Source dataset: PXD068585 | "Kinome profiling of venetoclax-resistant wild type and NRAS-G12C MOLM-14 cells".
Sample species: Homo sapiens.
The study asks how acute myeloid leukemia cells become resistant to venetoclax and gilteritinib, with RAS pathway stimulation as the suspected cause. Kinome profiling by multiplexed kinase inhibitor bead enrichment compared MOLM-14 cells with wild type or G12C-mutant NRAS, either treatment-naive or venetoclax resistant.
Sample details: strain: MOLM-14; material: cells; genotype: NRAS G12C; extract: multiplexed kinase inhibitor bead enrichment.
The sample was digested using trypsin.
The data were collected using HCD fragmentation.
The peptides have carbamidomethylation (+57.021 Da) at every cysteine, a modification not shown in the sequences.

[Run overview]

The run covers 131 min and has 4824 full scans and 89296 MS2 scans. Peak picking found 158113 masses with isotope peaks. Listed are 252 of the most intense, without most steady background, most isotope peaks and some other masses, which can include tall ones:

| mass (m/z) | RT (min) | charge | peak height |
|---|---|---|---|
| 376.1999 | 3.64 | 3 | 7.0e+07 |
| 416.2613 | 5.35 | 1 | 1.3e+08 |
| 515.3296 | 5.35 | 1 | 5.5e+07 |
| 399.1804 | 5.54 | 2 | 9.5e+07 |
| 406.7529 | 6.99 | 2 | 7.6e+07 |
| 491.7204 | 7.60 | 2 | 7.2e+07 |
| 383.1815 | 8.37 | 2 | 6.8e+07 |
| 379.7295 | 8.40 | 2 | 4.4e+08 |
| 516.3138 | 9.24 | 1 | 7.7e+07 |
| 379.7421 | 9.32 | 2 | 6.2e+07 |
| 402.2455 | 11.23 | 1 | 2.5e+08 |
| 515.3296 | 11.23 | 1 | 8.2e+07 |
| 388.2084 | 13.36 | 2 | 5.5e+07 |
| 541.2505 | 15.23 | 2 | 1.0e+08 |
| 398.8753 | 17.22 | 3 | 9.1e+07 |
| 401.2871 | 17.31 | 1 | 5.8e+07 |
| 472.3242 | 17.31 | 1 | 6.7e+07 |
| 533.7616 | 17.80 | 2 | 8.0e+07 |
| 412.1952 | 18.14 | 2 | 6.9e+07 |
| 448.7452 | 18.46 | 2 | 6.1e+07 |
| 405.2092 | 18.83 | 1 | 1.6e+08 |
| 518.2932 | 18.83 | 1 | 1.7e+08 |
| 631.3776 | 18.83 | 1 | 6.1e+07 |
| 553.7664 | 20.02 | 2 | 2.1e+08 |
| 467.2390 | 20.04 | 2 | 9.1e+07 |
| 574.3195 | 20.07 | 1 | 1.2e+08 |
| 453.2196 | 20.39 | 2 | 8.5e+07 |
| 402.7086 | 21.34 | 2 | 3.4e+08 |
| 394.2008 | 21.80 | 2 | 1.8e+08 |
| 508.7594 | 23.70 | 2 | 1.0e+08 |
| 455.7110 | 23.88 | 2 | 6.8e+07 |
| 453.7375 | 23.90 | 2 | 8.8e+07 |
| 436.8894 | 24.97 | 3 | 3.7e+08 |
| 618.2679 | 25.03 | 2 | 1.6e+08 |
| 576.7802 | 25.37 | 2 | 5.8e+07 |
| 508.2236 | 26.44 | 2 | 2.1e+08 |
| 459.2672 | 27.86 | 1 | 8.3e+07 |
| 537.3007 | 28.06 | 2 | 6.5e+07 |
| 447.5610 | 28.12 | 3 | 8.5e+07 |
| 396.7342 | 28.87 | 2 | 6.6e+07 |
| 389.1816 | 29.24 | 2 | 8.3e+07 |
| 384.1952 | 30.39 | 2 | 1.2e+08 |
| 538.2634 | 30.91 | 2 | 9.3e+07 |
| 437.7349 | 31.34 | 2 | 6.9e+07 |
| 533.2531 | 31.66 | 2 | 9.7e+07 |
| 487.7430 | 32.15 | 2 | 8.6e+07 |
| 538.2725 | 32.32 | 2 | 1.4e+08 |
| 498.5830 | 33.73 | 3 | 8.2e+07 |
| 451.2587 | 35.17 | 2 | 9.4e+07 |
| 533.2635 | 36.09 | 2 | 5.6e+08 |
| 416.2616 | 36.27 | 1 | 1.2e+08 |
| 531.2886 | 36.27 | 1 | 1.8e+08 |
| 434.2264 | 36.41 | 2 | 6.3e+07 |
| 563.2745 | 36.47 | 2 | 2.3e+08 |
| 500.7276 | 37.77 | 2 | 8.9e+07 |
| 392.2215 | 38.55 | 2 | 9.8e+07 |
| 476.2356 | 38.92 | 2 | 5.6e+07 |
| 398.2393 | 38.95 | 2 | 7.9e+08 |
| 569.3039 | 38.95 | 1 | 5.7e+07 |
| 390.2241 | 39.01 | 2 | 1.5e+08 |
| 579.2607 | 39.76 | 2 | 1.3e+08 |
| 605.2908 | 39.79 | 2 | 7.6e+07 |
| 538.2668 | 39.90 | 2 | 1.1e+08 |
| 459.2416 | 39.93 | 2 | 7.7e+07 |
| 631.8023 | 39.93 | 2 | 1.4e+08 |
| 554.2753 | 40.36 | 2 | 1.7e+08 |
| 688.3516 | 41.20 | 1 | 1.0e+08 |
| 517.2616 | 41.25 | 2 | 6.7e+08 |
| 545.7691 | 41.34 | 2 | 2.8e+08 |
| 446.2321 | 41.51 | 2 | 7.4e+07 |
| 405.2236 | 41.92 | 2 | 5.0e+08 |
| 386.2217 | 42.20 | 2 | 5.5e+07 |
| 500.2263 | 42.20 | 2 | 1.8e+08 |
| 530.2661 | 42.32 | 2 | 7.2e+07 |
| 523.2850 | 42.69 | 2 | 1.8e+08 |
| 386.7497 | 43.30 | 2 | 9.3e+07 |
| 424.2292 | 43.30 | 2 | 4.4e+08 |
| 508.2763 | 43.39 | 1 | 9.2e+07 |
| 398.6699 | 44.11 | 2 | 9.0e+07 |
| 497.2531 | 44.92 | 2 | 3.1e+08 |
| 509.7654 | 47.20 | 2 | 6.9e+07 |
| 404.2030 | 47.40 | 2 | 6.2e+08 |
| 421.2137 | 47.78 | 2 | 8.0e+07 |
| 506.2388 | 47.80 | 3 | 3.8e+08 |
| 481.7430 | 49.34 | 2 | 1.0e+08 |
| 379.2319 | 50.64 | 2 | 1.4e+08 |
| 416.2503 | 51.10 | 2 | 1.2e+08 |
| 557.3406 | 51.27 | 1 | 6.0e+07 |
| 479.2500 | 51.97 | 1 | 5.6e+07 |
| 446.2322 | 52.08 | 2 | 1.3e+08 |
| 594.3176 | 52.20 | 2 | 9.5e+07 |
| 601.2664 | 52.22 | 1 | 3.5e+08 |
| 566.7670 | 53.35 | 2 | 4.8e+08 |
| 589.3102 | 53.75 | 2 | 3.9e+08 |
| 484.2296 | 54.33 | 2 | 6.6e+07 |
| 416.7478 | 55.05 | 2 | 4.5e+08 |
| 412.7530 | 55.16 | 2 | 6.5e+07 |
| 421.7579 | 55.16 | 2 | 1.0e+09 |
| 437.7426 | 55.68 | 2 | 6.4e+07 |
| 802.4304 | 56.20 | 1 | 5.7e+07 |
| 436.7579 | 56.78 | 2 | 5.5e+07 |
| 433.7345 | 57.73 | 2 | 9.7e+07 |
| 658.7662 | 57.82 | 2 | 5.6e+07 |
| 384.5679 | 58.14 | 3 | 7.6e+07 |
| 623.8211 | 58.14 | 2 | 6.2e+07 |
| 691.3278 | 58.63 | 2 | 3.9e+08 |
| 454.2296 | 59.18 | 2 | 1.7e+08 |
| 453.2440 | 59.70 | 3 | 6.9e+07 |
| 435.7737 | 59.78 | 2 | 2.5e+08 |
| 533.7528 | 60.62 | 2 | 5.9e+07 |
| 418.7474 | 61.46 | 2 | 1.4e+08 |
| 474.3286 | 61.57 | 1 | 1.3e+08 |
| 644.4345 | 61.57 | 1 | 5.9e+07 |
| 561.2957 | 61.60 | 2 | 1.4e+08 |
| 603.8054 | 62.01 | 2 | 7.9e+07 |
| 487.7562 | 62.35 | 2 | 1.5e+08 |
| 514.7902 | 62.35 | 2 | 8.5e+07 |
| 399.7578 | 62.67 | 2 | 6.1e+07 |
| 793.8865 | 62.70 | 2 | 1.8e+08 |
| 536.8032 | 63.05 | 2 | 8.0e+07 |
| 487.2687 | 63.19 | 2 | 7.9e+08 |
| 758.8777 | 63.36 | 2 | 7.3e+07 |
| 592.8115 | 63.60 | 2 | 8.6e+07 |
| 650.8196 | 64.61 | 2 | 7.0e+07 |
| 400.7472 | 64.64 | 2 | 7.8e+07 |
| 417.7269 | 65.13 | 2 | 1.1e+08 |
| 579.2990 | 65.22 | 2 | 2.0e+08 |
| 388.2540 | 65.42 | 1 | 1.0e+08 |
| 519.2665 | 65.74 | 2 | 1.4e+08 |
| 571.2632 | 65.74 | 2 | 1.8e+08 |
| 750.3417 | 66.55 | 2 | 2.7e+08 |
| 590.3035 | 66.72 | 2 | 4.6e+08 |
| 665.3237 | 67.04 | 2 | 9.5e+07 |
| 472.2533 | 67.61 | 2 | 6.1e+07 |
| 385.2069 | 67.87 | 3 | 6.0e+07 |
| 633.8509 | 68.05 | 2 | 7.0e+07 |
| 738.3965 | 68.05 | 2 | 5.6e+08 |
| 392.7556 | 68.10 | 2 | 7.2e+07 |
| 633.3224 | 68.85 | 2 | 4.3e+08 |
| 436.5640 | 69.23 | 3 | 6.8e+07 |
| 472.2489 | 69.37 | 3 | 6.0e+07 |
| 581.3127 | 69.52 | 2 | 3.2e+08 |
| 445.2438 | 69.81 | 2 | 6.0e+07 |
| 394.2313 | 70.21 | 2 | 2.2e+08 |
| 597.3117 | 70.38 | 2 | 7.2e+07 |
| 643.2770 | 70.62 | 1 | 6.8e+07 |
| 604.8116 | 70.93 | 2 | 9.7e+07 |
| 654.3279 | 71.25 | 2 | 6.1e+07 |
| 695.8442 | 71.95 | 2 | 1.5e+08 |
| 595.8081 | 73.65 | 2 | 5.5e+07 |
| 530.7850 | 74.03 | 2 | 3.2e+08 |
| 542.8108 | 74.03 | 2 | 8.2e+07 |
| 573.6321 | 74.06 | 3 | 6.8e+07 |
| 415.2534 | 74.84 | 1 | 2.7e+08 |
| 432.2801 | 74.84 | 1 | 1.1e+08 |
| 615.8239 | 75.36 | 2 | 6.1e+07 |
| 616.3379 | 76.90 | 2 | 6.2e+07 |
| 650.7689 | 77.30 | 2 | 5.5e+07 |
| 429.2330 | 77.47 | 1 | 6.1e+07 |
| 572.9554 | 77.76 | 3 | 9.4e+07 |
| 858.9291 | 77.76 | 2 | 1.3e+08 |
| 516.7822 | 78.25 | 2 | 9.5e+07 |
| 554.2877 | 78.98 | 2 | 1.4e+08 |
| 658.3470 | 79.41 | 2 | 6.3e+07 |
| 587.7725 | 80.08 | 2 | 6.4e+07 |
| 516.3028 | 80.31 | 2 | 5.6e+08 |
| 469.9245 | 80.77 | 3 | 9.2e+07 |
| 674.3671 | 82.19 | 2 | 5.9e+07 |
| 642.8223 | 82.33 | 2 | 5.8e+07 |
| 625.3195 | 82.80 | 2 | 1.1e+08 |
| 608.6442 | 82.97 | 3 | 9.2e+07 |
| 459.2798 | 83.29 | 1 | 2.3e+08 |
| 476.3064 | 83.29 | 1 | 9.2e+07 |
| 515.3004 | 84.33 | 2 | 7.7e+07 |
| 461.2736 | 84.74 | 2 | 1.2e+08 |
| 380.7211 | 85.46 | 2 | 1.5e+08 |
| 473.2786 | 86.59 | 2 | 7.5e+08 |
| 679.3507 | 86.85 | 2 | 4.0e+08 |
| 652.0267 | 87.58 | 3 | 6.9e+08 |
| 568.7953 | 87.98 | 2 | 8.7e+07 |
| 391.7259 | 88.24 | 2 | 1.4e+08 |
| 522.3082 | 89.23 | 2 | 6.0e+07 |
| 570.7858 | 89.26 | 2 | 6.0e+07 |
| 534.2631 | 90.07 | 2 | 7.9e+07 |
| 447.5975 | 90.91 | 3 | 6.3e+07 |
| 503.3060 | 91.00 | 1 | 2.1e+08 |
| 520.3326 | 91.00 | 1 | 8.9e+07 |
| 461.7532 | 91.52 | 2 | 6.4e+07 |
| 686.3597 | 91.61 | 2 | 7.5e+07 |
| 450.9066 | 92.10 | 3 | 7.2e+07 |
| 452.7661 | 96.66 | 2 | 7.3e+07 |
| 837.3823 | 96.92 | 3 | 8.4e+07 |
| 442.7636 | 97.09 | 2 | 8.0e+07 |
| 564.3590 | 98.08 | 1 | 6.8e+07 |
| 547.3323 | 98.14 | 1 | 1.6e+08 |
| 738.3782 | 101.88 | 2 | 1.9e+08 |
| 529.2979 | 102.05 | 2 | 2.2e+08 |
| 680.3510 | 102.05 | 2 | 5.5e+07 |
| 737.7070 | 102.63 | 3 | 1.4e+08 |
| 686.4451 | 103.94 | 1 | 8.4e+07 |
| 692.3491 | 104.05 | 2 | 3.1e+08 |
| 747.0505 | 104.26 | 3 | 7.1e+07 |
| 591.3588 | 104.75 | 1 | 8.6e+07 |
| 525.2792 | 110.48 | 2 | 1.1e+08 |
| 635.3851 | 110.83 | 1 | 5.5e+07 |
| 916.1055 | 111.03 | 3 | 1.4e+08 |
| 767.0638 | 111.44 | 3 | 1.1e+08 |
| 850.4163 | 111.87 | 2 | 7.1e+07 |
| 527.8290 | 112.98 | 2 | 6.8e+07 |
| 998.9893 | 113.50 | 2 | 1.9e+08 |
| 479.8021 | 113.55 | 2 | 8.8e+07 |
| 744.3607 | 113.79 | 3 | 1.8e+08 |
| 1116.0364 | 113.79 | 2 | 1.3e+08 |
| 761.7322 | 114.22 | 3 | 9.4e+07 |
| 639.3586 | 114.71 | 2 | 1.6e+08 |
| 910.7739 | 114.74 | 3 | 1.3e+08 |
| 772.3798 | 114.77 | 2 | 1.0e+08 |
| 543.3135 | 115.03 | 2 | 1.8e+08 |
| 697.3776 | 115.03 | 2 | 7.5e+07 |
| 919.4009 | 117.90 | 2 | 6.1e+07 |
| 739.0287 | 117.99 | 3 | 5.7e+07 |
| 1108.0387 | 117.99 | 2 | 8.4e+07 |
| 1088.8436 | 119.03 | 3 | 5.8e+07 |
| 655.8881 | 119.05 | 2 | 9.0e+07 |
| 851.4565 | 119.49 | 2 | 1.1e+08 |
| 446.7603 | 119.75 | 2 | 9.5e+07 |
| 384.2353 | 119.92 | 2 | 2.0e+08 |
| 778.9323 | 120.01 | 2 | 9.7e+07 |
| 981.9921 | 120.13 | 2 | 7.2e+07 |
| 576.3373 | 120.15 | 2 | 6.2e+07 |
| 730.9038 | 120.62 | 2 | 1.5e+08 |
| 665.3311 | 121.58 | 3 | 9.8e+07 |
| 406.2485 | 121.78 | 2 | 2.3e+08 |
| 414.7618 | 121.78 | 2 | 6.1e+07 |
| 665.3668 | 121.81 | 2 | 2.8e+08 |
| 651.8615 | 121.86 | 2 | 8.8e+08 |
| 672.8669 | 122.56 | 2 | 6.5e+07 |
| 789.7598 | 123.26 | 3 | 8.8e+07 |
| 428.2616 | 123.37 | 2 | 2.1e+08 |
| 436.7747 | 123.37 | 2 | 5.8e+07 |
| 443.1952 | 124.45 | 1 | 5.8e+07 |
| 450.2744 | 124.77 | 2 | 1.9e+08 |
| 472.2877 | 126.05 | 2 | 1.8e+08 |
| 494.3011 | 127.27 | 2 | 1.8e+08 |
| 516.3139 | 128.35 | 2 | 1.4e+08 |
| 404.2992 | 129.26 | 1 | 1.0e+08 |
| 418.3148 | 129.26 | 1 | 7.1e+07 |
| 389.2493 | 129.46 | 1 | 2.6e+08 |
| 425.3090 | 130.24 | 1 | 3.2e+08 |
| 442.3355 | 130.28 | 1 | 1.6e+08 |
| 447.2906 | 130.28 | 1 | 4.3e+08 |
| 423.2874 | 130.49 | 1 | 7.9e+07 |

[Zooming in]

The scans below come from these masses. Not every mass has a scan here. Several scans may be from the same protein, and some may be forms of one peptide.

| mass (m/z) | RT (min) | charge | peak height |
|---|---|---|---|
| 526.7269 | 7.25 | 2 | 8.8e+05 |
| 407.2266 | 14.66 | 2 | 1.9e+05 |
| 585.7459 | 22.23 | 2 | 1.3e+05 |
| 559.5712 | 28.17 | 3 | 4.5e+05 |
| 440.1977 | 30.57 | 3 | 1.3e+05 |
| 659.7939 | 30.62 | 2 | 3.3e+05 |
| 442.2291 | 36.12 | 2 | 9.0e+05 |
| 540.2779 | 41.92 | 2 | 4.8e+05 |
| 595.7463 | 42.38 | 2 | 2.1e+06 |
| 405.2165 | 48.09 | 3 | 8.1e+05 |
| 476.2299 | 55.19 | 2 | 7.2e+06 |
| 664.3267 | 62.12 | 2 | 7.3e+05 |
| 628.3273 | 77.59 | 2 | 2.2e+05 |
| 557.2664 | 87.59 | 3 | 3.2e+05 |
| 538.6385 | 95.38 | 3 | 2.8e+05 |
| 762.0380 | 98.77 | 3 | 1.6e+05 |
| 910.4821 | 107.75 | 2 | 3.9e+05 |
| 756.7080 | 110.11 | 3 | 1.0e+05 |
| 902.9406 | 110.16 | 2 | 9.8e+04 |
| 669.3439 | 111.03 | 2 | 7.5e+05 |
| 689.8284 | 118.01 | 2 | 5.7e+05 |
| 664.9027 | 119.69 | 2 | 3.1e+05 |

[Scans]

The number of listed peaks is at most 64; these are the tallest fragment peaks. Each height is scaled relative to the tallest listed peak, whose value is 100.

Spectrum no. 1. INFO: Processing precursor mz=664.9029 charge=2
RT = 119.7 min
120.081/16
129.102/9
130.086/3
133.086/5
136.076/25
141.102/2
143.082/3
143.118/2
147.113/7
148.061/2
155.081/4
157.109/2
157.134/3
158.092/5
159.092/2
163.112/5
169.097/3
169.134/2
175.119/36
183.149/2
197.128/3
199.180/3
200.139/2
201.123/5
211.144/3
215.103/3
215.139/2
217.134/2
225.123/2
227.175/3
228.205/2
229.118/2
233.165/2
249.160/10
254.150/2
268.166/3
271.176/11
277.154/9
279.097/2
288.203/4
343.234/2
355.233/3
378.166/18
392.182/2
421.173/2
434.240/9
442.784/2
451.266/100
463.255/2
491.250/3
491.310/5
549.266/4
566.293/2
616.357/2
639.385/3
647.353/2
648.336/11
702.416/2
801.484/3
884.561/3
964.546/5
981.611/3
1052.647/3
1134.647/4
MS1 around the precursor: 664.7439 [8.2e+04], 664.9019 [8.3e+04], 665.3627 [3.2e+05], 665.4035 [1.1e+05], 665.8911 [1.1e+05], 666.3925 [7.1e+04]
Assignments: Y immonium 136.076, F immonium 120.081, a2 249.160, b2 277.154, y1-H2O 129.102, y1 147.113, y9^2 491.310, int. PPFILA 639.385, y8 884.561, int. APV 268.166, y10 1052.647, y9 981.611, y1-NH3 130.086, y8^2 442.784, y3 343.234
Likeliest peptide: LYAPPFILAPVK
Assignment confidence: 90%
Other candidates: none found
Protein: Mediator of RNA polymerase II transcription subunit 13 (MED13, Q9UHV7)

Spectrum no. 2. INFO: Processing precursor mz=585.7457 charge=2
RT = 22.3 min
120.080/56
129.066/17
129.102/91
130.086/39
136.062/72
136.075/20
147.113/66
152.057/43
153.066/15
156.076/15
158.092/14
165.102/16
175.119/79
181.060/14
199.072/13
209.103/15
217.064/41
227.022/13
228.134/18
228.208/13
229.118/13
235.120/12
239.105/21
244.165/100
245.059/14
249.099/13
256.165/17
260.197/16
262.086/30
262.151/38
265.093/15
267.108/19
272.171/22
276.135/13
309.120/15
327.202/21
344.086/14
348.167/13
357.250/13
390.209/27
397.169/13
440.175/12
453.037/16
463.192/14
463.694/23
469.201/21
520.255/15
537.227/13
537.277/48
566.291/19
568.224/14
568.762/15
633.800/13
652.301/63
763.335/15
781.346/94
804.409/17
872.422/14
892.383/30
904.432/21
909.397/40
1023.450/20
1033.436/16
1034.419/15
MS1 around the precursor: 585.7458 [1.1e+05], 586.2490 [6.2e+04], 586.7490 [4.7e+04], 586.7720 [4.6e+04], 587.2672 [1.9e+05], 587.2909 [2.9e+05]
Assignments: y6 781.346, y1 175.119, y5 652.301, F immonium 120.080, y4 537.277, y7 909.397, y2 262.151, b2 262.086, y7-NH3 892.383, y3 390.209, y8 1023.450, y4-NH3 520.255, y6-H2O 763.335, y1-NH3 158.092, b2-NH3 245.059
Likeliest peptide: M[+15.9949]NQEDFQSR
Assignment confidence: 99%
Other candidates: none found
Protein: Engulfment and cell motility protein 1 (ELMO1, Q92556)

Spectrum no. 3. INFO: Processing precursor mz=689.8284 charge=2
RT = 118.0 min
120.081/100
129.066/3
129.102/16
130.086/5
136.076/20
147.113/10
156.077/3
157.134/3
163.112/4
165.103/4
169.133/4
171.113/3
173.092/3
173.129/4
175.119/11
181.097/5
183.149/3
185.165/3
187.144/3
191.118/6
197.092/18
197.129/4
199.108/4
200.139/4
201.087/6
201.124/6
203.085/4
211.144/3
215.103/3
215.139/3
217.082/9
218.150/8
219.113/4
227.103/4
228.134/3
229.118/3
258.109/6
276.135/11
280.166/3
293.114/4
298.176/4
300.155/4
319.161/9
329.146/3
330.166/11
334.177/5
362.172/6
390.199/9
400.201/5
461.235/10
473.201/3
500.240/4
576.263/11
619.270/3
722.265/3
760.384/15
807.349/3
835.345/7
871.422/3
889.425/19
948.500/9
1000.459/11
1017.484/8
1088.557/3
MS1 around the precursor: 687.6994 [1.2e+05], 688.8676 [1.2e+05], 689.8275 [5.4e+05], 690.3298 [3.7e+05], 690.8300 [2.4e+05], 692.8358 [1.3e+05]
Assignments: F immonium 120.081, y9 889.425, b2-H2O 197.092, y1-H2O 129.102, y8 760.384, int. FQ 276.135, y10-NH3 1000.459, y6 576.263, y5 461.235, y1 147.113, y4 390.199, y3 319.161, y10 1017.484, int. QE 258.109, b3 362.172, int. AF-CO 191.118, int. LD-CO 201.124, int. EA 201.087, a3 334.177, y1-NH3 130.086, int. AF 219.113, y10-H2O^2 500.240, int. ALD 300.155, y9-H2O 871.422, int. EA-CO 173.092, b4-NH3 473.201, b5 619.270, int. LD 229.118, int. QEA 329.146, b2 215.103, int. AG 129.066
Likeliest peptide: [+42.0106]-TAFQEALDAAGDK
Assignment confidence: 90%
Other candidates: none found
Protein: Thioredoxin (TXN, P10599)

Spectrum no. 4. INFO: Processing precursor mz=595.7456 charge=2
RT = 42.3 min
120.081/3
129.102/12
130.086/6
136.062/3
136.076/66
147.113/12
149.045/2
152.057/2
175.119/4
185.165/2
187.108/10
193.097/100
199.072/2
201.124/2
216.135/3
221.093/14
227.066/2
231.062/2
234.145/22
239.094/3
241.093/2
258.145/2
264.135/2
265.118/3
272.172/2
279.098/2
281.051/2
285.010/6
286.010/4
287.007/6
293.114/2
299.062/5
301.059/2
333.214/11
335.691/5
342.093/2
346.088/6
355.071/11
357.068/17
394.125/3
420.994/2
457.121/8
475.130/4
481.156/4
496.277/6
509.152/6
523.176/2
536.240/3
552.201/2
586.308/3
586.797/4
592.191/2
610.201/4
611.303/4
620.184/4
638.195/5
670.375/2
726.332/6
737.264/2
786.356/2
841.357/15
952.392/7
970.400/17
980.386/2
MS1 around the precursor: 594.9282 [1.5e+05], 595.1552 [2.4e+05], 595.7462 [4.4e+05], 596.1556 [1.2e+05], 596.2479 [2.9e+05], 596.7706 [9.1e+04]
Assignments: a2 193.097, Y immonium 136.076, y2 234.145, y8 970.400, y7 841.357, b2 221.093, y1 147.113, y1-H2O 129.102, y3 333.214, int. VS 187.108, y8-H2O 952.392, y1-NH3 130.086, int. DDD 346.088, y6 726.332, y4 496.277, int. DDDY 509.152, int. EDDD 475.130, y5 611.303, y2-H2O 216.135, int. DDY 394.125, int. YE-CO 265.118, int. DD 231.062, int. YE 293.114, int. DY 279.098
Likeliest peptide: GYEDDDYVSK
Assignment confidence: 99%
Other candidates: none found
Protein: Cyclin-H (CCNH, P51946)

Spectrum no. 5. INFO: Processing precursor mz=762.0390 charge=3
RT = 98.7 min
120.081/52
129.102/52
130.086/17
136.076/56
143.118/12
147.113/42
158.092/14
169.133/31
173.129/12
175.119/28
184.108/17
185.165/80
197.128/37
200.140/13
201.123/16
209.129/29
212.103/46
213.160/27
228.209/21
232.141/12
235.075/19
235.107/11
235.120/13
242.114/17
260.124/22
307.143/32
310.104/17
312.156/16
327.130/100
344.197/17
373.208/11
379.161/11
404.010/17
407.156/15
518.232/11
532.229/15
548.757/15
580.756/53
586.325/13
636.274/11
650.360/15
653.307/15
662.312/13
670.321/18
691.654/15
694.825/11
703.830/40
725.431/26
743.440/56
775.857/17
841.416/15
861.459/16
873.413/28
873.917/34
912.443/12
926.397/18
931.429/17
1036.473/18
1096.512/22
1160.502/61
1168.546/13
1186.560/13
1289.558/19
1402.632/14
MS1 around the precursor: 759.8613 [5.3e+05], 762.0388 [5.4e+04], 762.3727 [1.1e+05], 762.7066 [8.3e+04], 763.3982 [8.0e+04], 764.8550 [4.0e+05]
Assignments: int. PND 327.130, a2 185.165, y9 1160.502, y9^2 580.756, y1-H2O 129.102, F immonium 120.081, y1 147.113, y14^2 M+1 873.917, y2 307.143, y14^2 873.413, b2 213.160, y9-CH4SO 1096.512, y10 1289.558, y17^2 1036.473, y7 926.397, int. PNDPVF 670.321, y1-NH3 130.086, int. PVF 344.197, int. DPV 312.156, y14-CH4SO^2 841.416, y9-CH4SO^2 548.757, y8^2 532.229, y11 1402.632, int. PVFLE 586.325, y10-H2O^2 636.274
Likeliest peptide: VLPNDPVFLEPHEEM[+15.9949]TLCK
Assignment confidence: 99%
Other candidates: none found
Protein: Cyclin-H (CCNH, P51946)

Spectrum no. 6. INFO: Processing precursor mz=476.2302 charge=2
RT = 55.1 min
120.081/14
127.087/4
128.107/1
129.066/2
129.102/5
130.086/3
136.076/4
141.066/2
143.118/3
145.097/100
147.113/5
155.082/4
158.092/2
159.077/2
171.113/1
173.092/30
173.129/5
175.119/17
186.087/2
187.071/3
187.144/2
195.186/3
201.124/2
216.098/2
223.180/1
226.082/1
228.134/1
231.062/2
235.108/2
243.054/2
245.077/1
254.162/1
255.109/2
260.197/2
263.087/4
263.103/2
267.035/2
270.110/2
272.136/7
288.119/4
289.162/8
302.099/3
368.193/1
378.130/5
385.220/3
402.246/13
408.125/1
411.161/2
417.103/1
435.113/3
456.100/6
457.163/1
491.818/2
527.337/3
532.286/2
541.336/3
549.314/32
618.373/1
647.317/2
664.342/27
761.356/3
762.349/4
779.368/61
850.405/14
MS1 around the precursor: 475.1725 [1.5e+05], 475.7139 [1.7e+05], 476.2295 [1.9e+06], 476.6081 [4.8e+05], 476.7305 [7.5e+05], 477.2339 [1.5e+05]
Assignments: a2 145.097, y6 779.368, y4 549.314, b2 173.092, y5 664.342, y1 175.119, y7 850.405, F immonium 120.081, y3 402.246, y2 289.162, y2-NH3 272.136, int. DDF 378.130, b3 288.119, b2-H2O 155.082, y6-NH3 762.349, y6-H2O 761.356, int. AD 187.071, int. ADD 302.099, y3-NH3 385.220, y1-NH3 158.092, int. AD-CO 159.077, int. DD 231.062, int. DF-CO 235.108, y4-NH3 532.286, b3-H2O 270.110, int. DF 263.103, y5-NH3 647.317, int. LN 228.134
Likeliest peptide: TADDFLNR
Assignment confidence: 99%
Other candidates: none found
Protein: Cyclin-H (CCNH, P51946)

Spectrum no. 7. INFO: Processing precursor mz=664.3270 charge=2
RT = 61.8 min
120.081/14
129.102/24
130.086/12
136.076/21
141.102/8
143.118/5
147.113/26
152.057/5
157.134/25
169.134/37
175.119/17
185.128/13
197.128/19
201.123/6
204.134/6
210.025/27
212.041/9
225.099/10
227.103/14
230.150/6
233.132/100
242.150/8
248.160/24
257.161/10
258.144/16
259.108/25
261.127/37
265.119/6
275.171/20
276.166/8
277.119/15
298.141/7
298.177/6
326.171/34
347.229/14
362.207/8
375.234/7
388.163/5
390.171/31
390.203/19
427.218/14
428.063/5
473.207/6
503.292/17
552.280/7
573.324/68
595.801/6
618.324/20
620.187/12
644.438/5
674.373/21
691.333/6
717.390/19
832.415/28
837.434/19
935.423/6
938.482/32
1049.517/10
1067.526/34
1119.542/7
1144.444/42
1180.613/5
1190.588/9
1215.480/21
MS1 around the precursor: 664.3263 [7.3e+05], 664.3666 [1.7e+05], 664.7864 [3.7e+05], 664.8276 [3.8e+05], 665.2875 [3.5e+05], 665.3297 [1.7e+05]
Assignments: a2 233.132, y5 573.324, b2 261.127, y9 1067.526, b3-CH4SO 326.171, y8 938.482, b3 390.171, y1 147.113, y1-H2O 129.102, y2 248.160, y6 674.373, Y immonium 136.076, b2-CH4SO 197.128, y7 837.434, int. PE 227.103, b4-CH4SO 427.218, y3 347.229, y1-NH3 130.086, y9-H2O 1049.517, int. TY 265.119, int. VT 201.123, b4-H2O 473.207, y2-H2O 230.150, b6-CH4SO 691.333, y10 1180.613
Likeliest peptide: M[+15.9949]LETYTPEVTK
Assignment confidence: 99%
Other candidates: none found
Protein: Exportin-7 (XPO7, Q9UIA9)

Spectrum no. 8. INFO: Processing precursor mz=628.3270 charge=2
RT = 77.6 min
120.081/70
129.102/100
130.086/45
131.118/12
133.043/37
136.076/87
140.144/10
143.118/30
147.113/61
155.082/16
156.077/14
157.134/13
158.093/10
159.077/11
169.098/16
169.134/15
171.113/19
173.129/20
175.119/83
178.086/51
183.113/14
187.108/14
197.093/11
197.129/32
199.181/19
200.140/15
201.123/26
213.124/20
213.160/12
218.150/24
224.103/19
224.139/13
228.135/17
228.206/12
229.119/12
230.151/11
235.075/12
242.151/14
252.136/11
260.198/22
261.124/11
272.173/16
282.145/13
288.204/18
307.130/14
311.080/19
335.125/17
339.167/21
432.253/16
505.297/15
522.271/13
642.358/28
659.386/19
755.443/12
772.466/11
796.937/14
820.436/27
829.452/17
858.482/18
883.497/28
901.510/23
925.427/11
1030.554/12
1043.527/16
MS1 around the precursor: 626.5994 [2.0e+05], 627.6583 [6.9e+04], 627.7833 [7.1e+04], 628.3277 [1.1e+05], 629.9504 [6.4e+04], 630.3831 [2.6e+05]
Assignments: y1-H2O 129.102, y1 147.113, y1-NH3 130.086, C(cam) immonium 133.043, y9 883.497, y6 642.358, y2-NH3 201.123, y2 218.150, b2 213.124, y10 1043.527, y5 505.297, y2-H2O 200.140, int. GAI 242.151, y10^2 522.271, y7 755.443, b9 925.427
Likeliest peptide: [+42.0106]-GLCGAIHSSIAK
Assignment confidence: 80%
Other candidates: none found
Protein: ATP synthase F(1) complex subunit gamma, mitochondrial (ATP5F1C, P36542), if the peptide is right

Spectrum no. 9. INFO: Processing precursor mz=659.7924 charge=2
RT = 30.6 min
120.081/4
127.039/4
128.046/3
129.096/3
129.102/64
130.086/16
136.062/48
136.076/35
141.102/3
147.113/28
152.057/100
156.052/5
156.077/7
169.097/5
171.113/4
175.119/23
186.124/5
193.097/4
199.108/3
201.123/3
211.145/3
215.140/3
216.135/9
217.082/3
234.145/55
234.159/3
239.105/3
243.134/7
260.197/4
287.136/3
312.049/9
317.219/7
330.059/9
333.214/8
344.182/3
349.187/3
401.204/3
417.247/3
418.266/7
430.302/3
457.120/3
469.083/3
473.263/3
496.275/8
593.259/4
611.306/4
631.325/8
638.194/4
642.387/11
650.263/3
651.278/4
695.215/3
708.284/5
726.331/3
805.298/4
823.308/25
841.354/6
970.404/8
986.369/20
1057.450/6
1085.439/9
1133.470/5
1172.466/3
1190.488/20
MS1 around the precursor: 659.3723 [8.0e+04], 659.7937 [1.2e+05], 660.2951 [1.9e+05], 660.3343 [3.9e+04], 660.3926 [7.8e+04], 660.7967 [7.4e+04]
Compared with scan 4, the neutral mass is about 128.09 Da heavier. Shared peaks include that scan's y1, y2, y3, y4, y5, y6, y7 and y8. Shifted by that mass: that scan's b2 to 349.187 (b3 here).
Assignments: y1-H2O 129.102, y2 234.145, Y immonium 136.076, y1 147.113, b7 823.308, b8 986.369, y10 1190.488, y1-NH3 130.086, b9 1085.439, y2-H2O 216.135, y8 970.404, y3 333.214, y4 496.275, a9 1057.450, y7 841.354, y9 1133.470, b6 708.284, b2 186.124, b2-NH3 169.097, y5 611.306, b7-H2O 805.298, b5 593.259, precursor-NH3^2 651.278, b3 349.187, b10 1172.466, y6 726.331
Likeliest peptide: KGYEDDDYVSK
Assignment confidence: 99%
Other candidates: none found
Protein: Cyclin-H (CCNH, P51946)

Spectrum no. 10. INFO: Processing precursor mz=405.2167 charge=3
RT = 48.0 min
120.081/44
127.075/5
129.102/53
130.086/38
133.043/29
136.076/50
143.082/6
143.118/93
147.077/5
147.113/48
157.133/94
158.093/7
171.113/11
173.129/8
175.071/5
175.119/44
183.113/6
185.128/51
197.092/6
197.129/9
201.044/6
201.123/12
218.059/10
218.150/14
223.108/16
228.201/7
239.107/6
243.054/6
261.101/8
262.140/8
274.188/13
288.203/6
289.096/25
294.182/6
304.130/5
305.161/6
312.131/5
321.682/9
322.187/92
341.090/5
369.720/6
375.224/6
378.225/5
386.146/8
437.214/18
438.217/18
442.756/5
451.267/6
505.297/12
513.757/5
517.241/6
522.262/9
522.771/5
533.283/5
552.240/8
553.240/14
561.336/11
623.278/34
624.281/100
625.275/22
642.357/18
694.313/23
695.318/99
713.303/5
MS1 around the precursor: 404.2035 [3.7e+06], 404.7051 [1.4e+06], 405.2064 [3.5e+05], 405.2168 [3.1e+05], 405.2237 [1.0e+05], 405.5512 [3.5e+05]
Assignments: a2 143.118, int. AIH 322.187, y1-H2O 129.102, y1 147.113, y1-NH3 130.086, C(cam) immonium 133.043, int. CGA 289.096, y6 642.357, y2 218.150, y5 505.297, y2-NH3 201.123, b2 171.113, y6^2 321.682, int. HSS 312.131, y10-NH3^2 513.757, y7^2 378.225
Likeliest peptide: GLCGAIHSSIAK
Assignment confidence: 99%
Other candidates: none found
Protein: ATP synthase F(1) complex subunit gamma, mitochondrial (ATP5F1C, P36542)

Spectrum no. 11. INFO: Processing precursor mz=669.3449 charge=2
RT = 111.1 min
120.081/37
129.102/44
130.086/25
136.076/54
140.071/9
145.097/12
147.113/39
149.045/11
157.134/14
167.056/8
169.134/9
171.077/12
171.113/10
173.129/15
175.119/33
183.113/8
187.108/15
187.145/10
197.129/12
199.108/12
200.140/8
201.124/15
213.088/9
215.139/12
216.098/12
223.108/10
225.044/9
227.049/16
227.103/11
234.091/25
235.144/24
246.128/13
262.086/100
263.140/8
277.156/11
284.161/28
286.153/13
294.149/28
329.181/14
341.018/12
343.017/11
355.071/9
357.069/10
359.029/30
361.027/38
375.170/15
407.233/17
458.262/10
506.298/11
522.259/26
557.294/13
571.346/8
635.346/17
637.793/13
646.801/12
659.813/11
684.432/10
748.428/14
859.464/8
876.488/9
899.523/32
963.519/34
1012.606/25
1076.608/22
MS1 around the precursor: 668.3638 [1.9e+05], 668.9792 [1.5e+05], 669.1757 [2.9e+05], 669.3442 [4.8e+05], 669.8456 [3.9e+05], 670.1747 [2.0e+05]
Assignments: b2 262.086, y1-H2O 129.102, y1 147.113, y8 963.519, y8-CH4SO 899.523, y2 294.149, y4 522.259, a2 234.091, y1-NH3 130.086, y9-CH4SO 1012.606, y9 1076.608, y5 635.346, y3 407.233, b3 375.170, int. LSQ 329.181, y6 748.428, y6-CH4SO 684.432, y4-CH4SO 458.262, y7 876.488, y7-NH3 859.464, y5-CH4SO 571.346
Likeliest peptide: TCLSQLLDIM[+15.9949]K
Assignment confidence: 99%
Other candidates: none found
Protein: Cyclin-H (CCNH, P51946)

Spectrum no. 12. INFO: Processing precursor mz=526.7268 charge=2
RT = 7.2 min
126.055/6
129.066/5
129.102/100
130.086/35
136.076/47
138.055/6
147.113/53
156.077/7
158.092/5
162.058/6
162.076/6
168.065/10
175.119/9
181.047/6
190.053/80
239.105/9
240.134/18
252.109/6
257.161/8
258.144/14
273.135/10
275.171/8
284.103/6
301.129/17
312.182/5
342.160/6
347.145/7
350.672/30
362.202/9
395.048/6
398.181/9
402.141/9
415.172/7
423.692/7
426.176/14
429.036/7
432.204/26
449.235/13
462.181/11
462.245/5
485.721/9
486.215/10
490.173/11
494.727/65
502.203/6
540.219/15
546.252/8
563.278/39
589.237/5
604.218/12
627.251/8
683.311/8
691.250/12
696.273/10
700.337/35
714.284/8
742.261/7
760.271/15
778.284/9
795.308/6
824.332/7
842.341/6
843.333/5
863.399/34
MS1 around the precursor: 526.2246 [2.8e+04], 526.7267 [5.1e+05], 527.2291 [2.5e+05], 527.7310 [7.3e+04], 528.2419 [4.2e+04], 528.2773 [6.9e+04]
Assignments: y1-H2O 129.102, b1 190.053, precursor-CH4SO^2 494.727, y1 147.113, Y immonium 136.076, y5 563.278, y6 700.337, y1-NH3 130.086, y7 863.399, y6^2 350.672, y7^2 432.204, int. YH 301.129, b6-H2O 760.271, b4-CH4SO 540.219, b3-CH4SO 426.176, y2-NH3 258.144, y4 449.235, b4 604.218, b5 691.250, b3 490.173, a3 462.181, y5-H2O^2 273.135, y3 362.202, b6 778.284, b6-CH4SO 714.284, b5-CH4SO 627.251, y6-NH3 683.311, y2-H2O 257.161, y2 275.171, y5-NH3 546.252, y7-NH3^2 423.692, int. YHN 415.172, int. HN 252.109, b7-CH4SO 842.341, y6-NH3^2 342.160, a1 162.058, int. YHNS 502.203
Likeliest peptide: [+42.0106]-M[+15.9949]YHNSSQK
Assignment confidence: 99%
Other candidates: none found
Protein: Cyclin-H (CCNH, P51946)

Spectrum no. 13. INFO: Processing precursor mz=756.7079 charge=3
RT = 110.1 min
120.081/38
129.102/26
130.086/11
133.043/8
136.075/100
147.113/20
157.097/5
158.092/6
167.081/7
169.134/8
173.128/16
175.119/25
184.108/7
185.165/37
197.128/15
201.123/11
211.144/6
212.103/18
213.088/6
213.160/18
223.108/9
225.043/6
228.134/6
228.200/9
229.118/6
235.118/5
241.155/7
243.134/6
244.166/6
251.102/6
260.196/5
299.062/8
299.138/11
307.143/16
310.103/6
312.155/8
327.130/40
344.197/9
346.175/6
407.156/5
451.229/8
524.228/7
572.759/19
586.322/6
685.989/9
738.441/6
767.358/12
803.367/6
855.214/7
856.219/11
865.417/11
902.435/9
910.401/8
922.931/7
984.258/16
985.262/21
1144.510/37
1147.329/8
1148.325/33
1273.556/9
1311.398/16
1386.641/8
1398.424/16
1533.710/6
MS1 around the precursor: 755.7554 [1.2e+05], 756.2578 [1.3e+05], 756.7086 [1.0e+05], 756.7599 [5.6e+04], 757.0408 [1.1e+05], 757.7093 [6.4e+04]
Against scan 5, the neutral mass is about 15.99 Da lighter. Recurring here: scan 5's b2, y1 and y2. Shifted by that mass, divided by the ion's charge: that scan's y7 to 910.401, y9 to 1144.510, y9^2 to 572.759, y10 to 1273.556, y11 to 1386.641.
Assignments: int. PND 327.130, F immonium 120.081, y9 1144.510, a2 185.165, y1-H2O 129.102, y1 147.113, y9^2 572.759, b2 213.160, y2 307.143, y12^2 767.358, y14^2 865.417, y1-NH3 130.086, y17^3 685.989, y10 1273.556, int. PVF 344.197, y11 1386.641, int. DPV 312.155, C(cam) immonium 133.043, y7 910.401, y15^2 922.931, y12 1533.710, int. PVFLE 586.322
Likeliest peptide: VLPNDPVFLEPHEEMTLCK
Assignment confidence: 99%
Other candidates: none found
Protein: Cyclin-H (CCNH, P51946)

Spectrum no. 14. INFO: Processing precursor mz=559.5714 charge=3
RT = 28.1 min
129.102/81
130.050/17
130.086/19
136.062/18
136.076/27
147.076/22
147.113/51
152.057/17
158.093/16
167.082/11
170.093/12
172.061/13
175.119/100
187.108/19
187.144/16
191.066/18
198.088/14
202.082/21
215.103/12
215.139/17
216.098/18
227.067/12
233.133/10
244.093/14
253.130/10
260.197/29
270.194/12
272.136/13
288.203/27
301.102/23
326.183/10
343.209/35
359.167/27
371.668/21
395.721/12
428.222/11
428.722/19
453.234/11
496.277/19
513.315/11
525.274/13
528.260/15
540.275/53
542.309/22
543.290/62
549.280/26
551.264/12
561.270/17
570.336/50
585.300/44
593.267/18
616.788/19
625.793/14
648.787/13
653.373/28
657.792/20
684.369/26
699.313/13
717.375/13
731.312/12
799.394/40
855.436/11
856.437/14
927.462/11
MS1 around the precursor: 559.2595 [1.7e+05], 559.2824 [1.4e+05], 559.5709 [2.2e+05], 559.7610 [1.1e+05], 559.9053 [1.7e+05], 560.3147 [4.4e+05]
Assignments: y1 175.119, y6 570.336, y3 343.209, y7-CH4SO 653.373, y12^2 657.792, b3 216.098, y11^2 593.267, y11-CH4SO^2 561.270, y1-NH3 158.093, b3-H2O 198.088, y12-CH4SO^2 625.793, y13-CH4SO^2 699.313, y12-H2O^2 648.787, y7 717.375, y13^2 731.312, y5 513.315, y3-NH3 326.183
Likeliest peptide: GGTM[+15.9949]ETDDHM[+15.9949]GGIPAR
Assignment confidence: 99%
Other candidates: none found
Protein: Phosphatidylinositol 4-phosphate 5-kinase type-1 alpha (PIP5K1A, Q99755) (or a close relative)

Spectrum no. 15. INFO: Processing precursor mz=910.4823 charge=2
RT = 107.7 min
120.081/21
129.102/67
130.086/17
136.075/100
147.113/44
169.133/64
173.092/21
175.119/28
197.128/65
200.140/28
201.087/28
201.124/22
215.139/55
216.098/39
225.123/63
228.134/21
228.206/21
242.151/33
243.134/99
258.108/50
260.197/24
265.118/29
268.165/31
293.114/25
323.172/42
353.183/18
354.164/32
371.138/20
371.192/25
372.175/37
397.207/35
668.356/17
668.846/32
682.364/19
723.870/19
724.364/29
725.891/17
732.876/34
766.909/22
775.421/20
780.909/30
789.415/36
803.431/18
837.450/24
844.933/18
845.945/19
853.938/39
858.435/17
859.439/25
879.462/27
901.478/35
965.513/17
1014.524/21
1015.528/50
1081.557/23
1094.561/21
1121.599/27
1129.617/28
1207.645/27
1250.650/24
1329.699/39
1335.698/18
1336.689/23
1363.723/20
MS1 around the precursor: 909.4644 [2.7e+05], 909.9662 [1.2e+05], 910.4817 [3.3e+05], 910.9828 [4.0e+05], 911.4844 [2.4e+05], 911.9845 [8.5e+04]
Assignments: none
Likeliest peptide: unassigned

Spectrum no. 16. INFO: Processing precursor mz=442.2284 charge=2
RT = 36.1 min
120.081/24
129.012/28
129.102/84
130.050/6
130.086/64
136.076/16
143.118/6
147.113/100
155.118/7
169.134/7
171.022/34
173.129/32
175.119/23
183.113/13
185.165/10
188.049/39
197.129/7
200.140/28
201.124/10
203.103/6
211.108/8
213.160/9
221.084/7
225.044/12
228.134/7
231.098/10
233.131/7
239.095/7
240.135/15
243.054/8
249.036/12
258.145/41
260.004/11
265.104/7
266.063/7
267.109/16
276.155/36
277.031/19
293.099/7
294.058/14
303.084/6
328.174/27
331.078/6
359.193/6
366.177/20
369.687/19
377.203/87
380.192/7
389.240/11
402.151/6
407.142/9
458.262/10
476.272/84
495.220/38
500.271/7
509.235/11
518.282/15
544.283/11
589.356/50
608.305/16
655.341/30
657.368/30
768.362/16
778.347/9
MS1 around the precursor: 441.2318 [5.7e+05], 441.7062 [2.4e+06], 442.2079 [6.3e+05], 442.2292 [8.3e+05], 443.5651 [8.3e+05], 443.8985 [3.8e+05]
Assignments: y1 147.113, y1-H2O 129.102, y1-NH3 130.086, y2-H2O 258.145, b4 495.220, y2 276.155, b3 366.177, b5 608.305, y4 518.282, y3 389.240, y4-H2O 500.271
Likeliest peptide: HLDEIEK
Assignment confidence: 65%
Other candidates: HLDEEIK (confidence 5%)
These differ by one swap of neighbours.

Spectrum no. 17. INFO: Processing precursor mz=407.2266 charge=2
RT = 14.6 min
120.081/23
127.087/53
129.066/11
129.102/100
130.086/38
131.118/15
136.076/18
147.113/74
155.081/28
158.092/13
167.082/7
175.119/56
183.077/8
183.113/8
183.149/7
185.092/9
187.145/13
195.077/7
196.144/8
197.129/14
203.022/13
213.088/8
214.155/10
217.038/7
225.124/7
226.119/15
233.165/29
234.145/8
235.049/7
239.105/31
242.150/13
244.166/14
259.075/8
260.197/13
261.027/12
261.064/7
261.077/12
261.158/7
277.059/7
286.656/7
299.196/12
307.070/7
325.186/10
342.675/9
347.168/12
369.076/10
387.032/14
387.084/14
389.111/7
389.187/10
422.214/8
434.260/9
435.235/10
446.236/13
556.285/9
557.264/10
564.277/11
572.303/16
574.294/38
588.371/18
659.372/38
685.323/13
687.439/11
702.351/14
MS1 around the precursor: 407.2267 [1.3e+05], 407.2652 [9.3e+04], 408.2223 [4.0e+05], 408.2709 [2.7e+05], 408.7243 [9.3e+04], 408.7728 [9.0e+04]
Assignments: y1-H2O 129.102, y1 147.113, a2 127.087, y1-NH3 130.086, y6 659.372, b2 155.081, int. PQV 325.186, y4 434.260, y2 234.145
Likeliest peptide: GPPQVTSK
Assignment confidence: 90%
Other candidates: none found
Protein: Exocyst complex component 8 (EXOC8, Q8IYI6)

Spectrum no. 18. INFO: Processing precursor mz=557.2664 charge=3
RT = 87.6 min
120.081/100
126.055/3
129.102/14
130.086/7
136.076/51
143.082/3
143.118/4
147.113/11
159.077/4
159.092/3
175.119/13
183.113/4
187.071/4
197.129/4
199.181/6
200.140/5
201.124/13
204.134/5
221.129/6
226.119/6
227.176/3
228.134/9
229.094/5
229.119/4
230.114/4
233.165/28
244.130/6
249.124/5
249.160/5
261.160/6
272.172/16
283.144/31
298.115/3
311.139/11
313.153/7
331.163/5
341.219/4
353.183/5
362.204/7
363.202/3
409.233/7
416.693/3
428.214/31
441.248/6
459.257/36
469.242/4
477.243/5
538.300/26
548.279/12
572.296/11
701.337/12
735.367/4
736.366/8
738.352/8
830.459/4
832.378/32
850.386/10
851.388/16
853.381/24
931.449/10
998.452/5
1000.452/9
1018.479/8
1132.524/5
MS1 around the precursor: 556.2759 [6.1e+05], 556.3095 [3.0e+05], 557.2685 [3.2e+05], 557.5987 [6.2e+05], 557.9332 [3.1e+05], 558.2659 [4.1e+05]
Assignments: F immonium 120.081, Y immonium 136.076, y6 832.378, a2 283.144, y2 272.172, y1 175.119, y5 701.337, y4 572.296, b2 311.139, y7 931.449, int. LN 228.134, y8 1018.479, y3 409.233, int. NN 229.094, int. LN-CO 200.140, y9 1132.524, y6^2 416.693
Likeliest peptide: FYLNNSVMEYHPR
Assignment confidence: 99%
Other candidates: none found
Protein: Cyclin-H (CCNH, P51946)

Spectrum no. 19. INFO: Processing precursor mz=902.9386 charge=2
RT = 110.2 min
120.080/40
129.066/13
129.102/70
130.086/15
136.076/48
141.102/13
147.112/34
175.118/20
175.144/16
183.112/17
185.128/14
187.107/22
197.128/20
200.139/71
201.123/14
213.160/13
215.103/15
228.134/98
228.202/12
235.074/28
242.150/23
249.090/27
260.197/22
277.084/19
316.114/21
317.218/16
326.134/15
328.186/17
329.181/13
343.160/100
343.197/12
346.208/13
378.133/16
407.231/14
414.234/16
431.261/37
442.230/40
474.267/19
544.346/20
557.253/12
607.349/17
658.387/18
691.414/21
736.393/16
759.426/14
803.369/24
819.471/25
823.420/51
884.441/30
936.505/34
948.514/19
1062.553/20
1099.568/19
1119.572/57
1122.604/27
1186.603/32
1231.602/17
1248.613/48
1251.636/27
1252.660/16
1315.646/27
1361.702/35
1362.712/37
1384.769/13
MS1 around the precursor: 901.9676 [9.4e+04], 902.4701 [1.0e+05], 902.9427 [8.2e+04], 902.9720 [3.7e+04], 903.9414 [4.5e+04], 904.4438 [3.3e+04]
Assignments: y1-H2O 129.102, y7 823.420, Y immonium 136.076, y1 147.112, y8 936.505, y10 1186.603, y10-CH4SO 1122.604, y11 1315.646, b3 242.150, y2 260.197, y9 1099.568, y5 607.349, y6 736.393, int. TM[+15.9949]E 378.133, y1-NH3 130.086, y3 407.231, y7-CH4SO 759.426, b2 129.066, b4 343.197
Likeliest peptide: AGITM[+15.9949]ESYLSESLM[+15.9949]LK
Assignment confidence: 99%
Other candidates: none found
Protein: Cyclin-H (CCNH, P51946)

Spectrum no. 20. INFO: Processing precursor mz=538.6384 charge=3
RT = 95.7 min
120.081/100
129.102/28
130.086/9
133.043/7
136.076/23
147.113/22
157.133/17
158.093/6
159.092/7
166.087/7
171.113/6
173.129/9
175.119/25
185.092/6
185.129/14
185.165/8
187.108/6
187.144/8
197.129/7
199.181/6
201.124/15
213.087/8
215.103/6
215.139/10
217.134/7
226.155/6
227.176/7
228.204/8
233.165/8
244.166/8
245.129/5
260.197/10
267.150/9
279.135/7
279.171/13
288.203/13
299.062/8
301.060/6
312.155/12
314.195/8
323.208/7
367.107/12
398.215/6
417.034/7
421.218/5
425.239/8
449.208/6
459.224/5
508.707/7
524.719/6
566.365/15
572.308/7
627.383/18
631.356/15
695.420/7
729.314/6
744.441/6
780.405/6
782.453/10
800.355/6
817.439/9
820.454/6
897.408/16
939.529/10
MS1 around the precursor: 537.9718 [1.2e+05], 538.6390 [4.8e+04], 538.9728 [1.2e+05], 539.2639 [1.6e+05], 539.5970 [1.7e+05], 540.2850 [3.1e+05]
Assignments: y1 175.119, Y immonium 136.076, y5 627.383, b5 631.356, y2 288.203, y5^2 314.195, y1-NH3 158.093, b6 744.441, b3 421.218
Likeliest peptide: TRYPILENPEILR
Assignment confidence: 99%
Other candidates: none found
Protein: Cyclin-H (CCNH, P51946)

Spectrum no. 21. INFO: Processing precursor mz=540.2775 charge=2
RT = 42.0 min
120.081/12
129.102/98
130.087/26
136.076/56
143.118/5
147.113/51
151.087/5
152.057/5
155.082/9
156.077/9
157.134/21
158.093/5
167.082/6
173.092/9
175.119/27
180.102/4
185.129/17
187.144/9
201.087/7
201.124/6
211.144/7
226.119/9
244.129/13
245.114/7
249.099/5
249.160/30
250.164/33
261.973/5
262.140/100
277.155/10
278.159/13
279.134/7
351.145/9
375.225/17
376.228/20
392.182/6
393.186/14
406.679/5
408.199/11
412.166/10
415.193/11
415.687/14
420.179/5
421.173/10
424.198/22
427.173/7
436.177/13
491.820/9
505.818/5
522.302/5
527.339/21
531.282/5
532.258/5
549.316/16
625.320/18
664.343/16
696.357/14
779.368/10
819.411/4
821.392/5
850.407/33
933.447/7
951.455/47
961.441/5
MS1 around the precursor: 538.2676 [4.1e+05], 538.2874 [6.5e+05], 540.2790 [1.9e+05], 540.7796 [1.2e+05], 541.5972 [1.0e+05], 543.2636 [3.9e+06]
Relative to scan 6, this peptide measures about 128.09 Da heavier. Recurring here: scan 6's y1, y4, y5, y6 and y7.
Assignments: y8 951.455, y7 850.407, y1 175.119, y4 549.316, y5 664.343, F immonium 120.081, y6 779.368, y8-H2O 933.447, y1-NH3 158.093
Likeliest peptide: KTADDFLNR
Assignment confidence: 99%
Other candidates: none found
Protein: Cyclin-H (CCNH, P51946)

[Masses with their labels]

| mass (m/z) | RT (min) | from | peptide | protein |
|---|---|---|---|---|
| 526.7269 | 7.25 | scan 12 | [+42.0106]-M[+15.9949]YHNSSQK | CCNH |
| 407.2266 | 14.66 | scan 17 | GPPQVTSK | EXOC8 |
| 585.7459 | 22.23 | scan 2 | M[+15.9949]NQEDFQSR | ELMO1 |
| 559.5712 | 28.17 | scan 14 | GGTM[+15.9949]ETDDHM[+15.9949]GGIPAR | PIP5K1A (or a close relative) |
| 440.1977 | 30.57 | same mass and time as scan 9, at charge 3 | KGYEDDDYVSK | CCNH |
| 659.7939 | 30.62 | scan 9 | KGYEDDDYVSK | CCNH |
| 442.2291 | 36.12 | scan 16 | HLDEIEK (uncertain) | - |
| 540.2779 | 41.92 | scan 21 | KTADDFLNR | CCNH |
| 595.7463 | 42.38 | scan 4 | GYEDDDYVSK | CCNH |
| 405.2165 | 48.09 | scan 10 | GLCGAIHSSIAK | ATP5F1C |
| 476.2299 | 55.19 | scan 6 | TADDFLNR | CCNH |
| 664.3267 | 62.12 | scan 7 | M[+15.9949]LETYTPEVTK | XPO7 |
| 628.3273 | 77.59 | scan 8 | [+42.0106]-GLCGAIHSSIAK (uncertain) | ATP5F1C, if the peptide is right |
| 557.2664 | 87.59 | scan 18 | FYLNNSVMEYHPR | CCNH |
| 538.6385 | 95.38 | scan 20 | TRYPILENPEILR | CCNH |
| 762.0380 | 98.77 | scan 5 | VLPNDPVFLEPHEEM[+15.9949]TLCK | CCNH |
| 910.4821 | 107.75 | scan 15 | unlabelled | - |
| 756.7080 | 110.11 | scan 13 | VLPNDPVFLEPHEEMTLCK | CCNH |
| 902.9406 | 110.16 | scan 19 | AGITM[+15.9949]ESYLSESLM[+15.9949]LK | CCNH |
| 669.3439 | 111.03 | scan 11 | TCLSQLLDIM[+15.9949]K | CCNH |
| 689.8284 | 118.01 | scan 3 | [+42.0106]-TAFQEALDAAGDK | TXN |
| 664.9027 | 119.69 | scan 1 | LYAPPFILAPVK | MED13 |

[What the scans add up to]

- Scans 4, 5, 6, 9, 11, 12, 13, 18, 19, 20 and 21: 10 peptides of Cyclin-H (CCNH, P51946). These scans cover residues 1-8, 40-58, 90-102, 176-197, 224-239, 243-253 and 295-305 of its 323 residues.